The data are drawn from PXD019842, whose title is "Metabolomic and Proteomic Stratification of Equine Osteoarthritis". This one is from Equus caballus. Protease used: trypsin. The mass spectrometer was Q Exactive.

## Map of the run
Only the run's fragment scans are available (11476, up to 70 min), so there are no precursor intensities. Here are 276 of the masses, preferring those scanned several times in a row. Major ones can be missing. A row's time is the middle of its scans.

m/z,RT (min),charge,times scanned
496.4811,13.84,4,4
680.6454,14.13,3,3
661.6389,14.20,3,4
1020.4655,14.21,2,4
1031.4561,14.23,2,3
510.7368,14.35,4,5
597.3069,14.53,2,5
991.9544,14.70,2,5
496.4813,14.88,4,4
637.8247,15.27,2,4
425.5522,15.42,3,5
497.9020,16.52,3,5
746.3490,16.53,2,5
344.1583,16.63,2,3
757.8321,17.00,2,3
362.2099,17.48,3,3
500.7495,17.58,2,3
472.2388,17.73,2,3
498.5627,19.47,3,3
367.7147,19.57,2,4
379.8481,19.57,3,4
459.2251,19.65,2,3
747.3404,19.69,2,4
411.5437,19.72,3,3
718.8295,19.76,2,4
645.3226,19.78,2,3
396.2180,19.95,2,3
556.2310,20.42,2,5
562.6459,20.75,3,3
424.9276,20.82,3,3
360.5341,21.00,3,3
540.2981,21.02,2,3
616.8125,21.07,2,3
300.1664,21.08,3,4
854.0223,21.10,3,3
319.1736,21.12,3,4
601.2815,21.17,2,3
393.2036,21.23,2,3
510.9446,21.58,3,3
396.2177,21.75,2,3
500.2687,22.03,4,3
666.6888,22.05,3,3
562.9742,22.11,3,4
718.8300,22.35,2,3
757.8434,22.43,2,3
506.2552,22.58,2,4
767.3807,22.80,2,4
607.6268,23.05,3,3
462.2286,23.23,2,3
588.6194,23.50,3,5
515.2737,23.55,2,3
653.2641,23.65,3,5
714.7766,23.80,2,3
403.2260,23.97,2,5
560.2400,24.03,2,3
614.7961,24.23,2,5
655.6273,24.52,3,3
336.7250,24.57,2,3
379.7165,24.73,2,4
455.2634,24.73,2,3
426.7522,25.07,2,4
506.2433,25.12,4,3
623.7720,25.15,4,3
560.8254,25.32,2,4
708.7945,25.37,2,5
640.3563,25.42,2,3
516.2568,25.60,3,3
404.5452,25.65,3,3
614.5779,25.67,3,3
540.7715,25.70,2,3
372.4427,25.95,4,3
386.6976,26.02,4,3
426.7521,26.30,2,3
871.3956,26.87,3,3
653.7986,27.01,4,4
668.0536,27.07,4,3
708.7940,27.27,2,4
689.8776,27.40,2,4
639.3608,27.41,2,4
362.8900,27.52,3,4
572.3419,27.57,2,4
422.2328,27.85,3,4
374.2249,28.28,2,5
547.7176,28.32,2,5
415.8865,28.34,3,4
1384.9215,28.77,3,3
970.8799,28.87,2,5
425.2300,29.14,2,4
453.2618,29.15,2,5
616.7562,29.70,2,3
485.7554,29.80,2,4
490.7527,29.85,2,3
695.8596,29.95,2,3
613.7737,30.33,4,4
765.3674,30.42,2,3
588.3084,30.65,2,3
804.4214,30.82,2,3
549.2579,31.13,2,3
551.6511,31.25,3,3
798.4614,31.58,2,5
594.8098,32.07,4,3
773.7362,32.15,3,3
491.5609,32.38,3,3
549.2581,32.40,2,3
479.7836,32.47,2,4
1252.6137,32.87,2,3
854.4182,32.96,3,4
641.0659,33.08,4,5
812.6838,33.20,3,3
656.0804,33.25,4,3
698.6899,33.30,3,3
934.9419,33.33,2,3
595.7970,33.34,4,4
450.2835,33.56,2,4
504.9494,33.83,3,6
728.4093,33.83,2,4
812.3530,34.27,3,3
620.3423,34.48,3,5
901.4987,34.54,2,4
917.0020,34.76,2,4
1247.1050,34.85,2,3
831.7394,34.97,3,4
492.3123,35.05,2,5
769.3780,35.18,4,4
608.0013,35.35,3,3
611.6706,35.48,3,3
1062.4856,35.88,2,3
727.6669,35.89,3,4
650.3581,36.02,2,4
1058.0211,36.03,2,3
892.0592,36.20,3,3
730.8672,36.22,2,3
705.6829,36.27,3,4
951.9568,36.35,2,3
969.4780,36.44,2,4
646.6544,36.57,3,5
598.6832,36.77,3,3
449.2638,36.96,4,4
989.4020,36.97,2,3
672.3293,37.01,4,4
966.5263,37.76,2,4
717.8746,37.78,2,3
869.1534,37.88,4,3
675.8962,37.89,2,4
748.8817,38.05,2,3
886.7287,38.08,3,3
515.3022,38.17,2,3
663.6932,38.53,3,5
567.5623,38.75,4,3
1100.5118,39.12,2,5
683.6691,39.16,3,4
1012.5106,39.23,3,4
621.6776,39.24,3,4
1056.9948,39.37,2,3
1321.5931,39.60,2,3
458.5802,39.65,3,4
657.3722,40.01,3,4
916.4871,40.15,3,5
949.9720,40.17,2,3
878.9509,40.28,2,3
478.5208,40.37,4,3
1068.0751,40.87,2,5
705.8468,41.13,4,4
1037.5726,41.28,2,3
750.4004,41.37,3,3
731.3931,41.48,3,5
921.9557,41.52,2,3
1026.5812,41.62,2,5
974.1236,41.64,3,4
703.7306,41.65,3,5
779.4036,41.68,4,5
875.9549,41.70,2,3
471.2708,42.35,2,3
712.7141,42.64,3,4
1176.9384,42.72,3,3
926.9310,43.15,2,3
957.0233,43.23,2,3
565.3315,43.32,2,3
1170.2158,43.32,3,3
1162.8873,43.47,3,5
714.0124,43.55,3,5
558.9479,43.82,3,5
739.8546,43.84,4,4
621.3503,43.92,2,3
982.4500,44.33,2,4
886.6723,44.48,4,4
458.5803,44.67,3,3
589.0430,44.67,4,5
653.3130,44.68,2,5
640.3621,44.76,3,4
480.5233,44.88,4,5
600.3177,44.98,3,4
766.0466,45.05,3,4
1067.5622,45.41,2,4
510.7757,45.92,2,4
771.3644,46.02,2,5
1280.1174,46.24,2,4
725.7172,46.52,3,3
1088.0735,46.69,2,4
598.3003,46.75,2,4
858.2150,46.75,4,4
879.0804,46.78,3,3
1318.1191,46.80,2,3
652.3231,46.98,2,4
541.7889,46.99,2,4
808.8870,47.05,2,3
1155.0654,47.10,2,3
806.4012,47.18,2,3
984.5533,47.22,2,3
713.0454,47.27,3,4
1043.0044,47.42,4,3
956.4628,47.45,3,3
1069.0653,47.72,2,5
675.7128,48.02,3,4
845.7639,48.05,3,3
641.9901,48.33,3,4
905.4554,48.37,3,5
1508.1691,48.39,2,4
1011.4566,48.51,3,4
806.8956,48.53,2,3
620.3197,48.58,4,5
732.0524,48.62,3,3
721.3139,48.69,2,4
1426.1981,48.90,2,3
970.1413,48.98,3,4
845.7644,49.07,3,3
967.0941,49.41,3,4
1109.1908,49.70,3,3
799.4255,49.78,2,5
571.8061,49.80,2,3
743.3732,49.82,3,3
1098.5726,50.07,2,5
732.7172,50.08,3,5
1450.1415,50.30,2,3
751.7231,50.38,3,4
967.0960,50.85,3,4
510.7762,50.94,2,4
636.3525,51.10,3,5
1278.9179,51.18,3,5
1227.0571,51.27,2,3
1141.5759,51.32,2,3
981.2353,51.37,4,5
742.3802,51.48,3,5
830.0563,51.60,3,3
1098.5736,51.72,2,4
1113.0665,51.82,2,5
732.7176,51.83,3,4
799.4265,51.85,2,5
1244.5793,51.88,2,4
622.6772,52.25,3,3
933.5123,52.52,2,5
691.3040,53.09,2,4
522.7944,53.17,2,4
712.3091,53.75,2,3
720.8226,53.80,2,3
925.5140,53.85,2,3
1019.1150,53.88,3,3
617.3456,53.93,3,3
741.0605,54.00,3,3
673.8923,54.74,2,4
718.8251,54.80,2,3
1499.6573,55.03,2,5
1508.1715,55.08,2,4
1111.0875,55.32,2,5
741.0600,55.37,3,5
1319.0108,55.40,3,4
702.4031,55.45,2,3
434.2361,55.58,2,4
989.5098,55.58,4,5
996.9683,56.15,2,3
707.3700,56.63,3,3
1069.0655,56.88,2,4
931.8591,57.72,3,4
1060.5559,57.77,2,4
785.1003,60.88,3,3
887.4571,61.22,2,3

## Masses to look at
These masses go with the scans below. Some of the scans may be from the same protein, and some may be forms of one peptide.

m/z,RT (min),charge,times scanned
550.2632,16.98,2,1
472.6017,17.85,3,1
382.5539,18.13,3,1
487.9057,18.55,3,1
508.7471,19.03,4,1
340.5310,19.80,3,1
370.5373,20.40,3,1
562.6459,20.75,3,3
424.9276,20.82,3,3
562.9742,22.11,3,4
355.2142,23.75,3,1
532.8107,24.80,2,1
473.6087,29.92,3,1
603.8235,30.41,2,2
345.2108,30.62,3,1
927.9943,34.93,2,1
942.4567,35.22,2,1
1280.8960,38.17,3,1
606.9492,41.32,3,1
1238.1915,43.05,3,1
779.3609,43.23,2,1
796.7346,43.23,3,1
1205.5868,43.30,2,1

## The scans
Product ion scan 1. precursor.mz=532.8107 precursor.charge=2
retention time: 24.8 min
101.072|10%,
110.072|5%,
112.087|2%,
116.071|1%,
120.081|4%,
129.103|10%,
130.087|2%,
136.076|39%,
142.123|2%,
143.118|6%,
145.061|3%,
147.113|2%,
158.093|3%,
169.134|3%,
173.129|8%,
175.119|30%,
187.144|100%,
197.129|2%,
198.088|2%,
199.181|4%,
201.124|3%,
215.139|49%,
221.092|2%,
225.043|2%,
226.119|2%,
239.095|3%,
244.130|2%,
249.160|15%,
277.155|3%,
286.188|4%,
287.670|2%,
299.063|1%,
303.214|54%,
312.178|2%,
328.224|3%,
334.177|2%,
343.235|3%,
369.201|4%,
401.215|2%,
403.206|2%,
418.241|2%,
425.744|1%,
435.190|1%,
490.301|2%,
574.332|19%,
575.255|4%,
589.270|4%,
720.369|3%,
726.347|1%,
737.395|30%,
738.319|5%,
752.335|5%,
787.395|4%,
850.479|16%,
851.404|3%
Proposed sequence: TLIYGVN(+0.98)KR (99%)
Fragment matches:
175.119 → y1 +R
303.214 → y2 +K
418.241 → y3 +N(+0.98)
574.332 → y5 +GV
287.670 → y5^2+
737.395 → y6 +Y
369.201 → y6^2+
850.479 → y7 +I
425.744 → y7^2+
215.139 → b2 +TL
328.224 → b3 +I
158.093 → y1-NH3
286.188 → y2-NH3
401.215 → y3-NH3
720.369 → y6-NH3
197.129 → b2-H2O
187.144 → a2
221.092 → int YG
244.130 → int N(+0.98)K
249.160 → int IY-CO
277.155 → int IY
334.177 → int IYG
435.190 → int YGVN(+0.98)
112.087 → immonium R-NH3
136.076 → immonium Y

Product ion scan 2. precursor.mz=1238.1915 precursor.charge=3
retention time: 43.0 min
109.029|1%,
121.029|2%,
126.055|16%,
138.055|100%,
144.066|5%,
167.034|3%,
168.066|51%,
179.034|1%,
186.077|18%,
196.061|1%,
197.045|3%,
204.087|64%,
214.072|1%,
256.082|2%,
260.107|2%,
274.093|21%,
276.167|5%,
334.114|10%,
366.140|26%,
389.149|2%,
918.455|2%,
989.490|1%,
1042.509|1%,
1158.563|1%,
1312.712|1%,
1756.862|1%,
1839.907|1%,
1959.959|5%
Proposed sequence: VC(+57.02)LDC(+57.02)PLLAPLNDTR, glycosylated (about 1955 Da of glycan, composition uncertain), taking the precursor as the M+1 isotope peak (90%)
Fragment matches:
276.167 → y2 +TR
260.107 → b2 +VC(+57.02)
1042.509 → b9
138.055 → HexNAc fragment oxonium
144.066 → HexNAc fragment oxonium
168.066 → HexNAc-2H2O oxonium
186.077 → HexNAc-H2O oxonium
204.087 → HexNAc oxonium
274.093 → NeuAc-H2O oxonium
366.140 → HexHexNAc oxonium
1756.862 → Y0
1959.959 → Y1
389.149 → int C(+57.02)LD

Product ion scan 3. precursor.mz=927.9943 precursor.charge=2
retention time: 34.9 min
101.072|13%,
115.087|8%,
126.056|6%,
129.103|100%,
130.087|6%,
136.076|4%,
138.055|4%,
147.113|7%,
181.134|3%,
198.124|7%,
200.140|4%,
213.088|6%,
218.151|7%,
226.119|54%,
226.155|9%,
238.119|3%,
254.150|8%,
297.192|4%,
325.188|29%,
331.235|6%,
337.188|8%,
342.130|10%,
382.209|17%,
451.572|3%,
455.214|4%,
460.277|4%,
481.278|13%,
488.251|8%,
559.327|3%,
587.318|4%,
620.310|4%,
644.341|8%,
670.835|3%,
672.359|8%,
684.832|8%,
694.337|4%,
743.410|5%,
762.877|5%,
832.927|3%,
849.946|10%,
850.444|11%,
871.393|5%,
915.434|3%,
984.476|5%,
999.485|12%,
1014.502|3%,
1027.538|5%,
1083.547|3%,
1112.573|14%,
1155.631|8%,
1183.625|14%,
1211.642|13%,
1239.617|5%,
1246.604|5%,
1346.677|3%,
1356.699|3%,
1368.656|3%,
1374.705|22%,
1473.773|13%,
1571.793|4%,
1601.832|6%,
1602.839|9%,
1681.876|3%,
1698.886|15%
Proposed sequence: (+57.02)-VGAPVSSQPC(+57.02)QEKVLAK (35%)
Fragment matches:
147.113 → y1 +K
218.151 → y2 +A
331.235 → y3 +L
644.341 → y11^2+
1374.705 → y12 +S
1473.773 → y13 +V
1698.886 → y16 +GAP
849.946 → y16^2+
382.209 → b4
481.278 → b5 +V
762.877 → b14^2+
130.087 → y1-NH3
200.140 → y2-H2O
1183.625 → y10-NH3
1356.699 → y12-H2O
129.103 → a1
198.124 → int QP-CO
226.119 → int QP
325.188 → int GAPV
101.072 → immonium Q
850.444 → y16^2+ iso1

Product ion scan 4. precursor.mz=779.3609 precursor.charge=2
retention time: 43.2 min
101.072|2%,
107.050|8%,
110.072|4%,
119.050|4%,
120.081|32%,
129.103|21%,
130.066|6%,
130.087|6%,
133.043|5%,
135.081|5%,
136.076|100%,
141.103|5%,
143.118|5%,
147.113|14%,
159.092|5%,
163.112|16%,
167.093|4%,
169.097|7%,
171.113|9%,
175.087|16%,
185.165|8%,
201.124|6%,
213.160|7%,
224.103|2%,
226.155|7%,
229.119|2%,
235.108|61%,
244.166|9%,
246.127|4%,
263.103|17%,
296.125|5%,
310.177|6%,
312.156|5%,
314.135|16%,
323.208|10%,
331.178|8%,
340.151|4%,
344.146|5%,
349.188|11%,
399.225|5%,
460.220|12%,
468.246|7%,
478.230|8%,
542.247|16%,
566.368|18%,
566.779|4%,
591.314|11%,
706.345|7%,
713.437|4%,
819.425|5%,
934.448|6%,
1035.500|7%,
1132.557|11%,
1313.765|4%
Proposed sequence: DFYPTDIDIEW(+15.99)K (90%)
Fragment matches:
147.113 → y1 +K
349.188 → y2 +W(+15.99)
478.230 → y3 +E
591.314 → y4 +I
706.345 → y5 +D
819.425 → y6 +I
934.448 → y7 +D
1035.500 → y8 +T
1132.557 → y9 +P
566.779 → y9^2+
263.103 → b2 +DF
129.103 → y1-H2O
130.087 → y1-NH3
331.178 → y2-H2O
460.220 → y3-H2O
235.108 → a2
201.124 → int DI-CO
229.119 → int DI
296.125 → int PTD-H2O
314.135 → int PTD
344.146 → int DID
542.247 → int PTDID
120.081 → immonium F
136.076 → immonium Y
159.092 → immonium W

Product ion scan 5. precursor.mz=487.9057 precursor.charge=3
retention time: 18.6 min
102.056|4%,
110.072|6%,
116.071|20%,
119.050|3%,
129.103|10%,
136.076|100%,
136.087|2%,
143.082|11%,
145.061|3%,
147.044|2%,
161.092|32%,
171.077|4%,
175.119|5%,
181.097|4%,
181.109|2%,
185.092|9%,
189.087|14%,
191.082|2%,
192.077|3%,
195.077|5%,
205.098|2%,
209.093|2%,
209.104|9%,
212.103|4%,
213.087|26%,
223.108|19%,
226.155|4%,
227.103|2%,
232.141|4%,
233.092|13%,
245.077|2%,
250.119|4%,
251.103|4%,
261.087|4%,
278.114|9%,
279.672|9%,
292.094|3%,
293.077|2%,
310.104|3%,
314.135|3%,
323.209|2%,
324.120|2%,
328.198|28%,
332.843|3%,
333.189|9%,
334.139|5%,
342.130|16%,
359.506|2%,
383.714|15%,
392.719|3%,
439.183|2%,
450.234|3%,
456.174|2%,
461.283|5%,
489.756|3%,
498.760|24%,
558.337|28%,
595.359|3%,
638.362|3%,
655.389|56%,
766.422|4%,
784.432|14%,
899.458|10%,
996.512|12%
Proposed sequence: TSYNPDEPPKTGR (99%)
Fragment matches:
175.119 → y1 +R
232.141 → y2 +G
333.189 → y3 +T
461.283 → y4 +K
558.337 → y5 +P
279.672 → y5^2+
655.389 → y6 +P
328.198 → y6^2+
784.432 → y7 +E
392.719 → y7^2+
899.458 → y8 +D
450.234 → y8^2+
996.512 → y9 +P
498.760 → y9^2+
189.087 → b2 +TS
638.362 → y6-NH3
766.422 → y7-H2O
383.714 → y7-H2O^2+
489.756 → y9-H2O^2+
171.077 → b2-H2O
334.139 → b3-H2O
161.092 → a2
185.092 → int PD-CO
209.093 → int EP-H2O
212.103 → int NP
213.087 → int PD
223.108 → int SY-CO
226.155 → int PK
227.103 → int EP
233.092 → int SY-H2O
245.077 → int DE
250.119 → int YN-CO
251.103 → int SY
278.114 → int YN
323.209 → int PPK
324.120 → int PDE-H2O
342.130 → int PDE
439.183 → int PDEP
456.174 → int NPDE
102.056 → immonium E
136.076 → immonium Y

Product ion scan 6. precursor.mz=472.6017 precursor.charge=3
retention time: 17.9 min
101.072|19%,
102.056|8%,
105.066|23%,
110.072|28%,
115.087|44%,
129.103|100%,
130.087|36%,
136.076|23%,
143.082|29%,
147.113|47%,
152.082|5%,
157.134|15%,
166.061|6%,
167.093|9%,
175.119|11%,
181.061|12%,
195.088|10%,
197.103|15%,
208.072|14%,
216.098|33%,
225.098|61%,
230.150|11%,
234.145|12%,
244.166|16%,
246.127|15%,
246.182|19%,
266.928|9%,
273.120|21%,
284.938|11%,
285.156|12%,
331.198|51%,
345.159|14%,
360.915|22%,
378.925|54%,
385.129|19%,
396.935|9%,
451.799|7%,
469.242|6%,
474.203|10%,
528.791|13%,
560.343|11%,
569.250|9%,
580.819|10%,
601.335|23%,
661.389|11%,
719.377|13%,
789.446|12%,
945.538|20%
Proposed sequence: AAISQGVQTTKPSK (99%)
Fragment matches:
147.113 → y1 +K
234.145 → y2 +S
331.198 → y3 +P
230.150 → y4^2+ +K
560.343 → y5 +T
661.389 → y6 +T
789.446 → y7 +Q
945.538 → y9 +GV
580.819 → y11^2+ +SQ
143.082 → b2 +AA
129.103 → y1-H2O
130.087 → y1-NH3
528.791 → y10-NH3^2+
115.087 → a2
273.120 → int SQG
285.156 → int QGV
101.072 → immonium Q

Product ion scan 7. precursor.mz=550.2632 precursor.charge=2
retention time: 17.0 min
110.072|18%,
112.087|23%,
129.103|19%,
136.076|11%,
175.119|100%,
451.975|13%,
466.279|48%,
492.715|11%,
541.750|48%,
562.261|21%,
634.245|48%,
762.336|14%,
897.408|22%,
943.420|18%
Proposed sequence: VGPENDKYR + a sodium ion in place of a proton (+21.982 Da) (site open) (90%)
Fragment matches:
175.119 → y1 +R
466.279 → y3 +KY
943.420 → y7
634.245 → b6
762.336 → b7 +K
129.103 → a2
541.750 → parent-NH3^2+
112.087 → immonium R-NH3
136.076 → immonium Y

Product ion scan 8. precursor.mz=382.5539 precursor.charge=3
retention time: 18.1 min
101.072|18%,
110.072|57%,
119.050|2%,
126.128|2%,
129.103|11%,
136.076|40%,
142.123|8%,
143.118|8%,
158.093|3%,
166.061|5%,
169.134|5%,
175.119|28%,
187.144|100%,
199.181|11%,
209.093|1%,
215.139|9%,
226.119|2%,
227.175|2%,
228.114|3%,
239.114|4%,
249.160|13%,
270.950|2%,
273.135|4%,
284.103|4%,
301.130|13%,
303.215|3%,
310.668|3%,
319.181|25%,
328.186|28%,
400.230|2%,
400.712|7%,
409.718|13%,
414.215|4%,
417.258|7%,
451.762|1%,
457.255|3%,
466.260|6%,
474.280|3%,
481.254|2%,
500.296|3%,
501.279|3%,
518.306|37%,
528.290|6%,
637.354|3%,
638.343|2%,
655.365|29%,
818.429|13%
Proposed sequence: TLIYHTNKR (75%)
Fragment matches:
175.119 → y1 +R
303.215 → y2 +K
417.258 → y3 +N
518.306 → y4 +T
655.365 → y5 +H
328.186 → y5^2+
818.429 → y6 +Y
409.718 → y6^2+
466.260 → y7^2+ +I
215.139 → b2 +TL
158.093 → y1-NH3
400.230 → y3-NH3
500.296 → y4-H2O
501.279 → y4-NH3
637.354 → y5-H2O
638.343 → y5-NH3
319.181 → y5-H2O^2+
400.712 → y6-H2O^2+
457.255 → y7-H2O^2+
187.144 → a2
199.181 → int LI-CO
227.175 → int LI
239.114 → int HT
273.135 → int YH-CO
301.130 → int YH
414.215 → int IYH
481.254 → int HTNK
110.072 → immonium H
136.076 → immonium Y

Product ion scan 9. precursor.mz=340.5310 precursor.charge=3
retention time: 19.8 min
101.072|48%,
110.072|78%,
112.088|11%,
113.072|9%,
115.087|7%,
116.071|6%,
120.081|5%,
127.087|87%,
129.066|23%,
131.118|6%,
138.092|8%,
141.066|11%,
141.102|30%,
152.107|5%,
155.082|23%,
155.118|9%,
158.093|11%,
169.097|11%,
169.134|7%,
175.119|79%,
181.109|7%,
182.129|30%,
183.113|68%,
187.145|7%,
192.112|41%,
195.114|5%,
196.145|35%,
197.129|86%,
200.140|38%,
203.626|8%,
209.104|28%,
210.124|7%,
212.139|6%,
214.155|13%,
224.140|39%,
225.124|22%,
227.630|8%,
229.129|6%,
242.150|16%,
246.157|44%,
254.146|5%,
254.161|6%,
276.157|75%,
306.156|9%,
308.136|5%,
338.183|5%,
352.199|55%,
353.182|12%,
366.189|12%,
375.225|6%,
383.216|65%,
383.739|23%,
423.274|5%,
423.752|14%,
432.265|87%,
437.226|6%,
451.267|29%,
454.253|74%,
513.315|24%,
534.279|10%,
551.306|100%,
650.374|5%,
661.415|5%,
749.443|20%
Proposed sequence: QLQVPAHAR (99%)
Fragment matches:
175.119 → y1 +R
246.157 → y2 +A
383.216 → y3 +H
192.112 → y3^2+
454.253 → y4 +A
227.630 → y4^2+
551.306 → y5 +P
276.157 → y5^2+
650.374 → y6 +V
242.150 → b2 +QL
158.093 → y1-NH3
229.129 → y2-NH3
366.189 → y3-NH3
437.226 → y4-NH3
534.279 → y5-NH3
224.140 → b2-H2O
225.124 → b2-NH3
352.199 → b3-H2O
353.182 → b3-NH3
451.267 → b4-H2O
101.072 → a1
214.155 → a2
141.102 → int PA-CO
169.097 → int PA
169.134 → int VP-CO
181.109 → int AH-CO
197.129 → int VP
209.104 → int AH
306.156 → int PAH
110.072 → immonium H
112.088 → immonium R-NH3

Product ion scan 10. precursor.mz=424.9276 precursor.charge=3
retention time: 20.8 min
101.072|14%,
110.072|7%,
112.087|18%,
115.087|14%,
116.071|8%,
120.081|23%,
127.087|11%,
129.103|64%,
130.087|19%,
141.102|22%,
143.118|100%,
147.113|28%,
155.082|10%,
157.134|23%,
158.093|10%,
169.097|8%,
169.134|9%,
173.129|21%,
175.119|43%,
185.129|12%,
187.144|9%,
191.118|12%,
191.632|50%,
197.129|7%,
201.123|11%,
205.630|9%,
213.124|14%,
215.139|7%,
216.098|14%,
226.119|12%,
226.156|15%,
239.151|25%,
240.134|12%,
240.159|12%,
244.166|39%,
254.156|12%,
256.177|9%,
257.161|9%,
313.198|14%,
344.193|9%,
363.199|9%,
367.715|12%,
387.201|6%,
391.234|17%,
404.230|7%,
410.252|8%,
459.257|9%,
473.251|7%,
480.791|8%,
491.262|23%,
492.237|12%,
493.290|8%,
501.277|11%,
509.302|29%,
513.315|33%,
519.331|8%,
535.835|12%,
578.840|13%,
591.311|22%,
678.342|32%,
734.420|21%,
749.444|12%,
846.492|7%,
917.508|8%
Proposed sequence: VRGPPPRPQLR (99%)
Fragment matches:
175.119 → y1 +R
513.315 → y4 +PQL
257.161 → y4^2+
480.791 → y8^2+
509.302 → y9^2+ +G
256.177 → b2 +VR
313.198 → b3 +G
410.252 → b4 +P
205.630 → b4^2+
254.156 → b5^2+ +P
493.290 → b9^2+
158.093 → y1-NH3
749.444 → y6-NH3
846.492 → y7-NH3
578.840 → y10-NH3^2+
239.151 → b2-NH3
101.072 → immonium Q
112.087 → immonium R-NH3

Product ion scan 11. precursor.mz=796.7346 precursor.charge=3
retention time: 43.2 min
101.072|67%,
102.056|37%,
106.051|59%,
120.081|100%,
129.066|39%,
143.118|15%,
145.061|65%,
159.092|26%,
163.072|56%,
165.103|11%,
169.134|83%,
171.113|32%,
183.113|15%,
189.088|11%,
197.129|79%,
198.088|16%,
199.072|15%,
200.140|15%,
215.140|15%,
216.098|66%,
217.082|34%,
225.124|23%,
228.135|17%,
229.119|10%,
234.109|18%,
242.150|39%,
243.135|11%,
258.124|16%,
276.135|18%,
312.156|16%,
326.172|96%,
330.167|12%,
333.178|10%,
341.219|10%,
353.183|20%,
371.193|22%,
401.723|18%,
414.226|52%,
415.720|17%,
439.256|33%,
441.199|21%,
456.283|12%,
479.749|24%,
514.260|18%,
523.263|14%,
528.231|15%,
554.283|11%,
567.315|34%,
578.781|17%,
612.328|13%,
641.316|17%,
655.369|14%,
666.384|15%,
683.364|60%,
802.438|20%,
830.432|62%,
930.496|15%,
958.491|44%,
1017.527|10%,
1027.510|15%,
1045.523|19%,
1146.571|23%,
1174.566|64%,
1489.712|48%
Proposed sequence: AWRPTAFQSELSDPVELQVAGS (99%)
Fragment matches:
106.051 → y1 +S
163.072 → y2 +G
234.109 → y3 +A
333.178 → y4 +V
802.438 → y8
258.124 → b2 +AW
414.226 → b3 +R
612.328 → b5 +PT
683.364 → b6 +A
830.432 → b7 +F
415.720 → b7^2+
958.491 → b8 +Q
479.749 → b8^2+
1045.523 → b9 +S
523.263 → b9^2+
1174.566 → b10 +E
1489.712 → b13 +LSD
145.061 → y2-H2O
216.098 → y3-H2O
1027.510 → b9-H2O
514.260 → b9-H2O^2+
578.781 → b10-H2O^2+
655.369 → a6
930.496 → a8
1017.527 → a9
1146.571 → a10
129.066 → int AG
143.118 → int VA-CO
169.134 → int PV-CO
171.113 → int VA
189.088 → int SE-CO
197.129 → int PV
199.072 → int SE-H2O
200.140 → int QV-CO
215.140 → int EL-CO
217.082 → int SE
225.124 → int EL-H2O
228.135 → int QV
229.119 → int VE
242.150 → int LQ
243.135 → int EL
276.135 → int FQ
312.156 → int DPV
326.172 → int PVE
330.167 → int SEL
341.219 → int LQV
353.183 → int ELQ-H2O
371.193 → int ELQ
439.256 → int PVEL
441.199 → int DPVE
567.315 → int PVELQ
666.384 → int PVELQV
101.072 → immonium Q
102.056 → immonium E
120.081 → immonium F
159.092 → immonium W

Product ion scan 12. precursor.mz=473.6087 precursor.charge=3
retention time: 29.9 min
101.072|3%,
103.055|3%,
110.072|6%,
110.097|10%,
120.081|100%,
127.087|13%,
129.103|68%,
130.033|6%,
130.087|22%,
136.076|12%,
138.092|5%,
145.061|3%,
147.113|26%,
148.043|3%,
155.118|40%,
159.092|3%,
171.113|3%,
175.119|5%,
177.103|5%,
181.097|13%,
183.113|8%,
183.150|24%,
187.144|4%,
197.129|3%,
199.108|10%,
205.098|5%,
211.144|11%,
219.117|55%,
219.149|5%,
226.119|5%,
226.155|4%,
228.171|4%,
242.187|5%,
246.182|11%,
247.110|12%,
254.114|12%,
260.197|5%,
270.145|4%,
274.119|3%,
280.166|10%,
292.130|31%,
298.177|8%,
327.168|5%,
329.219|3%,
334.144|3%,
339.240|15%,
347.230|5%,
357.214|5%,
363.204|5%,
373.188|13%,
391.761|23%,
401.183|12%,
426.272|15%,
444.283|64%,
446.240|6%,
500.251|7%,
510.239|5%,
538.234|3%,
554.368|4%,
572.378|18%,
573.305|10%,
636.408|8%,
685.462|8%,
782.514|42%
Proposed sequence: M(+15.99)VSGFVPLKPTVK (99%)
Fragment matches:
147.113 → y1 +K
246.182 → y2 +V
347.230 → y3 +T
444.283 → y4 +P
572.378 → y5 +K
685.462 → y6 +L
782.514 → y7 +P
391.761 → y7^2+
247.110 → b2 +M(+15.99)V
334.144 → b3 +S
538.234 → b5 +GF
129.103 → y1-H2O
130.087 → y1-NH3
228.171 → y2-H2O
329.219 → y3-H2O
426.272 → y4-H2O
554.368 → y5-H2O
183.113 → b2-CH4SO
270.145 → b3-CH4SO
327.168 → b4-CH4SO
573.305 → b6-CH4SO
219.117 → a2
510.239 → a5
145.061 → int SG
171.113 → int PT-CO
177.103 → int GF-CO
181.097 → int PT-H2O
183.150 → int PL-CO
197.129 → int VP
199.108 → int PT
205.098 → int GF
211.144 → int PL
226.155 → int KP
242.187 → int LK
274.119 → int SGF-H2O
280.166 → int PTV-H2O
292.130 → int SGF
298.177 → int PTV
339.240 → int PLK
636.408 → int PLKPTV
120.081 → immonium F

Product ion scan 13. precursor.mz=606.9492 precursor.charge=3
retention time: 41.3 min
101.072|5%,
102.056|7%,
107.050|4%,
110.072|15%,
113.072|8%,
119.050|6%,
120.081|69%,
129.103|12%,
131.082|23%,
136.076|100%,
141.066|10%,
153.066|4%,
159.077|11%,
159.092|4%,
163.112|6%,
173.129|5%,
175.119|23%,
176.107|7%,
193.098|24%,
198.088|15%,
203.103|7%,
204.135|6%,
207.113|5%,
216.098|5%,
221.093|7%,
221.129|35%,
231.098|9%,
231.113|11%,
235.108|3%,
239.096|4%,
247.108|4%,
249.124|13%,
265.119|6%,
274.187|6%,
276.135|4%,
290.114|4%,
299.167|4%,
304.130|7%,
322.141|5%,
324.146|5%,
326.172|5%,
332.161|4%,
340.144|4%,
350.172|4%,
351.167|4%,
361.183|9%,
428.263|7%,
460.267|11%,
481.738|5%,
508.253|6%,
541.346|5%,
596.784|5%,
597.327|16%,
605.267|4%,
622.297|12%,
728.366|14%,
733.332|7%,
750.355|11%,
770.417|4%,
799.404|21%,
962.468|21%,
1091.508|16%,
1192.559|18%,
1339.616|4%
Proposed sequence: ASGYTFTEYAMHWVR (99%)
Fragment matches:
175.119 → y1 +R
274.187 → y2 +V
460.267 → y3 +W
597.327 → y4 +H
299.167 → y4^2+
728.366 → y5 +M
799.404 → y6 +A
962.468 → y7 +Y
481.738 → y7^2+
1091.508 → y8 +E
1192.559 → y9 +T
596.784 → y9^2+
1339.616 → y10 +F
159.077 → b2 +AS
216.098 → b3 +G
141.066 → b2-H2O
198.088 → b3-H2O
131.082 → a2
193.098 → int GY-CO
203.103 → int TE-CO
207.113 → int YA-CO
221.093 → int GY
221.129 → int TF-CO
231.098 → int TE
231.113 → int TF-H2O
235.108 → int YA
247.108 → int YT-H2O
249.124 → int TF
265.119 → int YT
304.130 → int GYT-H2O
322.141 → int GYT
324.146 → int HW
332.161 → int TFT-H2O
340.144 → int AMH
350.172 → int TFT
102.056 → immonium E
110.072 → immonium H
120.081 → immonium F
136.076 → immonium Y
159.092 → immonium W

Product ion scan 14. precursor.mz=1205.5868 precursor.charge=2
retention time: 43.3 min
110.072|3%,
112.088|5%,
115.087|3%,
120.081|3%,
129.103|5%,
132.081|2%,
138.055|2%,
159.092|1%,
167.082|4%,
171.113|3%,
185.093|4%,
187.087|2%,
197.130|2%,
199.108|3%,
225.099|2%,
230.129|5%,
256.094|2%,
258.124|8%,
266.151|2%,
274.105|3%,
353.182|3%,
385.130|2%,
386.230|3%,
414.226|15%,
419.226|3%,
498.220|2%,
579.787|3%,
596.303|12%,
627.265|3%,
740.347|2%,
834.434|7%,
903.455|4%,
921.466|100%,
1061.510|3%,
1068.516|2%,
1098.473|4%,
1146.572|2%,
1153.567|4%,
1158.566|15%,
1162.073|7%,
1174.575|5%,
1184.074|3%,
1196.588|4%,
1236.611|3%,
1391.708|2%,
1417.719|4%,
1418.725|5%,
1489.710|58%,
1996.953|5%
Proposed sequence: no reliable match

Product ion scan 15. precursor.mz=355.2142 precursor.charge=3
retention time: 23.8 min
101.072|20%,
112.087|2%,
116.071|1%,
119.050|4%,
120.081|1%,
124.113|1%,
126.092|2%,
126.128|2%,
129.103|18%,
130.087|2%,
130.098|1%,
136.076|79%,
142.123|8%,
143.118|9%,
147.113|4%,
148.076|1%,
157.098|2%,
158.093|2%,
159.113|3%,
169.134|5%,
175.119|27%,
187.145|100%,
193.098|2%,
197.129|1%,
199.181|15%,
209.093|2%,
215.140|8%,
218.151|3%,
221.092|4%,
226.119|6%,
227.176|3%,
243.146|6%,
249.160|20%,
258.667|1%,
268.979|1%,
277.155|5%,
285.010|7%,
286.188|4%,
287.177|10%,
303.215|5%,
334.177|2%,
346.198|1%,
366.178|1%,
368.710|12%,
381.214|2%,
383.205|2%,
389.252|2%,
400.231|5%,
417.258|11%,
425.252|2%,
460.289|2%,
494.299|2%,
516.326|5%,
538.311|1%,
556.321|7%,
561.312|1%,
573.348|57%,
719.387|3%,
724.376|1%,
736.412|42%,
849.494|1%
Against scan 1, this peptide measures about 0.99 Da lighter. Shared peaks include scan 1's b2, y1 and y2. Shifted by that mass, divided by the ion's charge: scan 1's y3 to 417.258, y5 to 573.348, y5^2+ to 287.177, y6 to 736.412, y6^2+ to 368.710.
Proposed sequence: TLIYGVNKR (99%)
Fragment matches:
175.119 → y1 +R
303.215 → y2 +K
417.258 → y3 +N
516.326 → y4 +V
258.667 → y4^2+
573.348 → y5 +G
287.177 → y5^2+
736.412 → y6 +Y
368.710 → y6^2+
849.494 → y7 +I
425.252 → y7^2+
215.140 → b2 +TL
158.093 → y1-NH3
286.188 → y2-NH3
400.231 → y3-NH3
556.321 → y5-NH3
719.387 → y6-NH3
197.129 → b2-H2O
187.145 → a2
129.103 → int GV-CO
157.098 → int GV
193.098 → int YG-CO
199.181 → int LI-CO
221.092 → int YG
227.176 → int LI
243.146 → int NK
249.160 → int IY-CO
277.155 → int IY
334.177 → int IYG
112.087 → immonium R-NH3
136.076 → immonium Y

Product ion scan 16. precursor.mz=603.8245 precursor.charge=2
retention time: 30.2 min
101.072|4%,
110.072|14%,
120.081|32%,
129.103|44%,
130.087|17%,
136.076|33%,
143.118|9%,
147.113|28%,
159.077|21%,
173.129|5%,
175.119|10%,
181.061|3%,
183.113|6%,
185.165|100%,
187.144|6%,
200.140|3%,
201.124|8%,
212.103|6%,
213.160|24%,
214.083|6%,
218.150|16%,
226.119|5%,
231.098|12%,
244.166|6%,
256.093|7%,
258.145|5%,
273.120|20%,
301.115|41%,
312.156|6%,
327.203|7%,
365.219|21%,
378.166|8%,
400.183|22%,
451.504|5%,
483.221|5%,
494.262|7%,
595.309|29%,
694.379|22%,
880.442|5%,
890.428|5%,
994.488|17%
Proposed sequence: unknown

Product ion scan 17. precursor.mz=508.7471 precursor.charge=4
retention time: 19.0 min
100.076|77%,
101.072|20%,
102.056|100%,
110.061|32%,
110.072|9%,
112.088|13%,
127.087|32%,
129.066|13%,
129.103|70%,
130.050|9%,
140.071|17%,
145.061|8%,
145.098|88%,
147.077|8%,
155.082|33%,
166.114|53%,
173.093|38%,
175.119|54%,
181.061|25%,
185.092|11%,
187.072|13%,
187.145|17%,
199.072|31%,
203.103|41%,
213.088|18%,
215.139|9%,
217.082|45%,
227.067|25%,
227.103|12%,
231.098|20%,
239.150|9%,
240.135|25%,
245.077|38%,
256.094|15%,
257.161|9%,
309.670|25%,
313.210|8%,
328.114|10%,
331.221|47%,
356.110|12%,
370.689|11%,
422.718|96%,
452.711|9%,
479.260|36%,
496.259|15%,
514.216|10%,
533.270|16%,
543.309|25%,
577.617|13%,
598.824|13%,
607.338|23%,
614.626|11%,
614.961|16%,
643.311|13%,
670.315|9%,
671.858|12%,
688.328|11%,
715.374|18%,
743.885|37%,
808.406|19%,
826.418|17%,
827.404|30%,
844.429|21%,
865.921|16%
Proposed sequence: ATEDEGSEQKIPEATN(+0.98)RR (99%)
Fragment matches:
175.119 → y1 +R
331.221 → y2 +R
166.114 → y2^2+
309.670 → y5^2+ +ATN(+0.98)
844.429 → y7 +PE
422.718 → y7^2+
479.260 → y8^2+ +I
543.309 → y9^2+ +K
607.338 → y10^2+ +Q
671.858 → y11^2+ +E
715.374 → y12^2+ +S
743.885 → y13^2+ +G
496.259 → y13^3+
808.406 → y14^2+ +E
865.921 → y15^2+ +D
577.617 → y15^3+
173.093 → b2 +AT
313.210 → y2-H2O
826.418 → y7-H2O
827.404 → y7-NH3
598.824 → y10-NH3^2+
155.082 → b2-H2O
145.098 → a2
145.061 → int GS
187.072 → int EG
199.072 → int SE-H2O
203.103 → int TE-CO
213.088 → int TE-H2O
217.082 → int SE
227.067 → int ED-H2O
227.103 → int PE
231.098 → int TE
245.077 → int ED
257.161 → int QK
514.216 → int PEATN(+0.98)
670.315 → int PEATN(+0.98)R
101.072 → immonium Q
102.056 → immonium E
112.088 → immonium R-NH3

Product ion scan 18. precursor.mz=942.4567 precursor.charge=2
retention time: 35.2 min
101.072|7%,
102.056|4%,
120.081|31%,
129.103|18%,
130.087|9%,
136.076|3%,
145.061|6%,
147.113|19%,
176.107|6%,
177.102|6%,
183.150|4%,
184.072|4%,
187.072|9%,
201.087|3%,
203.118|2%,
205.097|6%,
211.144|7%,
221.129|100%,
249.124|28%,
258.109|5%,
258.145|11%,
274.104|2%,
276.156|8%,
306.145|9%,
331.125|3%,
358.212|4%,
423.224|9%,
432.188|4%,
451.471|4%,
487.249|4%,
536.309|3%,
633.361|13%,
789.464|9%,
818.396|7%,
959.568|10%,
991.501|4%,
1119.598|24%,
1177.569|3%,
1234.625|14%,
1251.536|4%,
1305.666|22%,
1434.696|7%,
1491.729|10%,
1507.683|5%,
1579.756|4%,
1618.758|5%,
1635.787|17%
Proposed sequence: TFGSGEADC(+57.02)GLRPLFEK (99%)
Fragment matches:
147.113 → y1 +K
276.156 → y2 +E
423.224 → y3 +F
536.309 → y4 +L
633.361 → y5 +P
789.464 → y6 +R
959.568 → y8 +GL
1119.598 → y9 +C(+57.02)
1234.625 → y10 +D
1305.666 → y11 +A
1434.696 → y12 +E
1491.729 → y13 +G
1635.787 → y15 +GS
818.396 → y15^2+
249.124 → b2 +TF
306.145 → b3 +G
1251.536 → b12
129.103 → y1-H2O
130.087 → y1-NH3
258.145 → y2-H2O
1618.758 → y15-NH3
432.188 → b5-H2O
221.129 → a2
145.061 → int GS
177.102 → int FG-CO
183.150 → int PL-CO
187.072 → int GE
201.087 → int EA
205.097 → int FG
211.144 → int PL
258.109 → int GEA
274.104 → int SGE
331.125 → int GSGE
358.212 → int PLF
487.249 → int C(+57.02)GLR
102.056 → immonium E
120.081 → immonium F

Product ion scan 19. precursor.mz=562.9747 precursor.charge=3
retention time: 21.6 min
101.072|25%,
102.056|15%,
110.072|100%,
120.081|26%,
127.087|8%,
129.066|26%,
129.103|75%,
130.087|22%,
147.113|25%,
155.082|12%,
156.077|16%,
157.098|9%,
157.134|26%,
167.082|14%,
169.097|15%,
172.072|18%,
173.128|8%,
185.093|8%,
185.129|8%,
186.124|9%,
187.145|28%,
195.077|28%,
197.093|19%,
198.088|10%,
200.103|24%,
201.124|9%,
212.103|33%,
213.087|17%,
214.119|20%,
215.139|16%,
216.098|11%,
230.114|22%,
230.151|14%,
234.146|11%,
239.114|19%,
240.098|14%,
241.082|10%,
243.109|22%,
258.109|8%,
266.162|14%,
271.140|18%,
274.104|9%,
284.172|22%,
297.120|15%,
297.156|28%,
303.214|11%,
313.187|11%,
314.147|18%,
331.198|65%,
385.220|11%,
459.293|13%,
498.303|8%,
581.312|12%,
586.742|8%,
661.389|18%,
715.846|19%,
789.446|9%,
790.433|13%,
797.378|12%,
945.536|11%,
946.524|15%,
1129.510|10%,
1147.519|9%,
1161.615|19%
Against scan 6, this peptide measures about 271.12 Da heavier. Recurring here: scan 6's y1, y2, y3, y4^2+ and y6.
Proposed sequence: VNGAAISQGVQ(+0.98)TTKPSK (70%); or VNGAAISQ(+0.98)GVQTTKPSK (25%)
The peaks do not settle the modification site.
Fragment matches (first sequence):
147.113 → y1 +K
234.146 → y2 +S
331.198 → y3 +P
459.293 → y4 +K
230.151 → y4^2+
661.389 → y6 +TT
790.433 → y7 +Q(+0.98)
946.524 → y9 +GV
1161.615 → y11 +SQ
581.312 → y11^2+
214.119 → b2 +VN
271.140 → b3 +G
129.103 → y1-H2O
130.087 → y1-NH3
313.187 → y3-H2O
157.098 → y3-H2O^2+
197.093 → b2-NH3
186.124 → a2
200.103 → int GAA
243.109 → int NGA
314.147 → int NGAA
101.072 → immonium Q

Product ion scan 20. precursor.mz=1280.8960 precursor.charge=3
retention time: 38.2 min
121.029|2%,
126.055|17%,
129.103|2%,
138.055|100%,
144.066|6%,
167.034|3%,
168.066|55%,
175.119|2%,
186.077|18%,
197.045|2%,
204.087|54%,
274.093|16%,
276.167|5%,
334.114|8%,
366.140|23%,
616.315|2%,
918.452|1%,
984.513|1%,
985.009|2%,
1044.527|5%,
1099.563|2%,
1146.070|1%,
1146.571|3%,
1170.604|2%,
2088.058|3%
Proposed sequence: KVC(+57.02)LDC(+57.02)PLLAPLNDTR plus an N-glycan near 1956 Da; its composition is open (90%)
Fragment matches:
175.119 → y1 +R
276.167 → y2 +T
616.315 → b5
1099.563 → b9
1170.604 → b10 +A
138.055 → HexNAc fragment oxonium
144.066 → HexNAc fragment oxonium
168.066 → HexNAc-2H2O oxonium
186.077 → HexNAc-H2O oxonium
204.087 → HexNAc oxonium
366.140 → HexHexNAc oxonium
1044.527 → Y1^2+
1146.070 → Y2^2+
2088.058 → Y1
1146.571 → Y2^2+ iso1

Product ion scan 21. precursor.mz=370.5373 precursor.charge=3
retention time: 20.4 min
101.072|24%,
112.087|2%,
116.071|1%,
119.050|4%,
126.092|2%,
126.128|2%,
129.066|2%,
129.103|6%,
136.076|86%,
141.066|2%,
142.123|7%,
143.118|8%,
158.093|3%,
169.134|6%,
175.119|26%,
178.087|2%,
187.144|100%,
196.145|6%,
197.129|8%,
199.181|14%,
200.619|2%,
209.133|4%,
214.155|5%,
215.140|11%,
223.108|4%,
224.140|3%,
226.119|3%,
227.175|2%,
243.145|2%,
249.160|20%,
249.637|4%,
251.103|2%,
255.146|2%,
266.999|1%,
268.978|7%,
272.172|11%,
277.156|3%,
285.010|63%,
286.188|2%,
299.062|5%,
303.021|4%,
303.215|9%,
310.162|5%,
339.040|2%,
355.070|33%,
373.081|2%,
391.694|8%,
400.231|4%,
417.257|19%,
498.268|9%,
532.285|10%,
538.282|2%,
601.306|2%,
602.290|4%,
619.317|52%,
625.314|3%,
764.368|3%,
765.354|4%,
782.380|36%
Proposed sequence: TLIYSN(+0.98)NKR (99%)
Fragment matches:
175.119 → y1 +R
303.215 → y2 +K
417.257 → y3 +N
209.133 → y3^2+
532.285 → y4 +N(+0.98)
619.317 → y5 +S
310.162 → y5^2+
782.380 → y6 +Y
391.694 → y6^2+
215.140 → b2 +TL
158.093 → y1-NH3
286.188 → y2-NH3
400.231 → y3-NH3
200.619 → y3-NH3^2+
601.306 → y5-H2O
602.290 → y5-NH3
764.368 → y6-H2O
765.354 → y6-NH3
197.129 → b2-H2O
187.144 → a2
199.181 → int LI-CO
223.108 → int YS-CO
227.175 → int LI
243.145 → int NK
249.160 → int IY-CO
251.103 → int YS
277.156 → int IY
112.087 → immonium R-NH3
136.076 → immonium Y

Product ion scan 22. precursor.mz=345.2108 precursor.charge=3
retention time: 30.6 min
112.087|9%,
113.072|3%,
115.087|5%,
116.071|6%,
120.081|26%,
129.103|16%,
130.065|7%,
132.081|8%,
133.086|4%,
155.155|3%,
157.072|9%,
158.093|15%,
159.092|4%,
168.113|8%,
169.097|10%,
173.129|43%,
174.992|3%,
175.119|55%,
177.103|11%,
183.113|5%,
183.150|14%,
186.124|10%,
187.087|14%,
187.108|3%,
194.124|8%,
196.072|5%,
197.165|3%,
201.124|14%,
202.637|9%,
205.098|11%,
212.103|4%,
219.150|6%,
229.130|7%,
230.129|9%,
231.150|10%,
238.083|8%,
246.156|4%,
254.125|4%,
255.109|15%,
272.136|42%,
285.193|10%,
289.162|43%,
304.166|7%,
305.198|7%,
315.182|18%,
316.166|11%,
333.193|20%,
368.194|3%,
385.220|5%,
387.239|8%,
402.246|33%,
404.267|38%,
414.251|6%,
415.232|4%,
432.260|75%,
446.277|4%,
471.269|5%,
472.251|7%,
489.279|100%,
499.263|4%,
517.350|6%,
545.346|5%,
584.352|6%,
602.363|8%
Proposed sequence: KGFVLSLNR (99%)
Fragment matches:
175.119 → y1 +R
289.162 → y2 +N
402.246 → y3 +L
489.279 → y4 +S
602.363 → y5 +L
186.124 → b2 +KG
333.193 → b3 +F
432.260 → b4 +V
545.346 → b5 +L
158.093 → y1-NH3
272.136 → y2-NH3
385.220 → y3-NH3
471.269 → y4-H2O
472.251 → y4-NH3
584.352 → y5-H2O
168.113 → b2-H2O
169.097 → b2-NH3
315.182 → b3-H2O
316.166 → b3-NH3
414.251 → b4-H2O
415.232 → b4-NH3
305.198 → a3
404.267 → a4
517.350 → a5
173.129 → int LS-CO
177.103 → int GF-CO
183.113 → int LS-H2O
201.124 → int LS
205.098 → int GF
304.166 → int GFV
112.087 → immonium R-NH3
120.081 → immonium F

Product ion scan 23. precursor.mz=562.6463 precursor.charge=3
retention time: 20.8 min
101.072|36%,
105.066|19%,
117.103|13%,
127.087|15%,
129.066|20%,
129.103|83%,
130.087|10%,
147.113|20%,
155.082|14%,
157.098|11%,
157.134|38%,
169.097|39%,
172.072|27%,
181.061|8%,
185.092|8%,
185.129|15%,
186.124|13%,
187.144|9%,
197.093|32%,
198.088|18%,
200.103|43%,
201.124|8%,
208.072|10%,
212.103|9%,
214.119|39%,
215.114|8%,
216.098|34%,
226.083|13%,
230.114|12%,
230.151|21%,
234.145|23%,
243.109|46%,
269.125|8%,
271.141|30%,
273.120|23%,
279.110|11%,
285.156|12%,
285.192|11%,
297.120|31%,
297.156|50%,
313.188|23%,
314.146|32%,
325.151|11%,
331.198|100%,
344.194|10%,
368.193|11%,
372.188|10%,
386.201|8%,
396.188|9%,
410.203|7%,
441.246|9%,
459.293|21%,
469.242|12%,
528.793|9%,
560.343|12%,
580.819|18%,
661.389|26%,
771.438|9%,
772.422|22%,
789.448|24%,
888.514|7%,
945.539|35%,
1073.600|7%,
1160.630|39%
Compared with scan 6, this peptide measures about 270.13 Da heavier. Recurring here: scan 6's y2, y3, y4^2+, y5, y6, y7, y9 and y11^2+.
Proposed sequence: VNGAAISQGVQTTKPSK (99%)
Fragment matches:
147.113 → y1 +K
234.145 → y2 +S
331.198 → y3 +P
459.293 → y4 +K
230.151 → y4^2+
560.343 → y5 +T
661.389 → y6 +T
789.448 → y7 +Q
888.514 → y8 +V
945.539 → y9 +G
1073.600 → y10 +Q
1160.630 → y11 +S
580.819 → y11^2+
214.119 → b2 +VN
271.141 → b3 +G
129.103 → y1-H2O
130.087 → y1-NH3
313.188 → y3-H2O
157.098 → y3-H2O^2+
771.438 → y7-H2O
772.422 → y7-NH3
528.793 → y10-NH3^2+
197.093 → b2-NH3
325.151 → b4-NH3
396.188 → b5-NH3
186.124 → a2
129.066 → int GA
157.134 → int AI-CO
172.072 → int NG
185.092 → int PS
185.129 → int AI
198.088 → int SQ-H2O
200.103 → int GAA
201.124 → int IS
212.103 → int QT-H2O
216.098 → int SQ
230.114 → int QT
243.109 → int NGA
273.120 → int SQG
285.156 → int QGV
314.146 → int NGAA
372.188 → int SQGV
386.201 → int ISQG
101.072 → immonium Q

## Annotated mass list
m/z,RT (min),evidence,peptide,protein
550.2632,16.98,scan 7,VGPENDKYR + a sodium ion in place of a proton (+21.982 Da) (site open),FGG
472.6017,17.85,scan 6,AAISQGVQTTKPSK,IGL
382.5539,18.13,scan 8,TLIYHTNKR (uncertain),-
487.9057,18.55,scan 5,TSYNPDEPPKTGR,FGG
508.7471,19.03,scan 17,ATEDEGSEQKIPEATN(+0.98)RR,SERPINC1
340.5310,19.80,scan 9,QLQVPAHAR,CFB
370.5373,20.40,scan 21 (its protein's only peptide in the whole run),TLIYSN(+0.98)NKR,IGL (rests on one peptide)
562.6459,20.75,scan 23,VNGAAISQGVQTTKPSK,IGL
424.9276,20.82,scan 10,VRGPPPRPQLR,A1BG
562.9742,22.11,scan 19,VNGAAISQGVQ(+0.98)TTKPSK (site uncertain),IGL
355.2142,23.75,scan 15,TLIYGVNKR,IGL
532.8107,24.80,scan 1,TLIYGVN(+0.98)KR,IGL
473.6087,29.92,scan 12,M(+15.99)VSGFVPLKPTVK,A2M
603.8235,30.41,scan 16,no label,-
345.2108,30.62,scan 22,KGFVLSLNR,FETUB
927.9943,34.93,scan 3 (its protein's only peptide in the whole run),(+57.02)-VGAPVSSQPC(+57.02)QEKVLAK (only a guess),"A4GALT, if the peptide is right (rests on one peptide)"
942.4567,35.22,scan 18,TFGSGEADC(+57.02)GLRPLFEK,Prothrombin (F7BFJ1)
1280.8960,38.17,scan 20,"KVC(+57.02)LDC(+57.02)PLLAPLNDTR with an N-glycan of about 1956 Da, composition not settled",AHSG
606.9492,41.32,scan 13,ASGYTFTEYAMHWVR,Ig-like domain-containing protein (A0A3Q2H306)
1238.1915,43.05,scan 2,"VC(+57.02)LDC(+57.02)PLLAPLNDTR carrying about 1955 Da of N-glycan of unsettled composition, taking the precursor as the M+1 isotope peak",AHSG
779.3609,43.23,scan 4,DFYPTDIDIEW(+15.99)K,IGHM
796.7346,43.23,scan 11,AWRPTAFQSELSDPVELQVAGS,A1BG
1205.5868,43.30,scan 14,no label,-

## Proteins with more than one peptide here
- Scans 2 and 20: 2 peptides of Alpha-2-HS-glycoprotein (AHSG, A0A5F5Q0V8). These scans cover residues 143-158 of its 363 residues.
- Scans 5 and 7: 2 peptides of Fibrinogen gamma chain (FGG, F6W2Y1). These scans cover residues 92-104 and 300-308 of its 444 residues.
- Scans 6, 19 and 23: 2 peptides of Immmunoglobulin lambda light chain variable region (IGL, A0A0A1E6F3). These scans cover residues 174-190 of its 225 residues.
- Scans 10 and 11: 2 peptides of Alpha-1-B glycoprotein (A1BG, F6VJR6). These scans cover residues 406-416 and 485-506 of its 506 residues.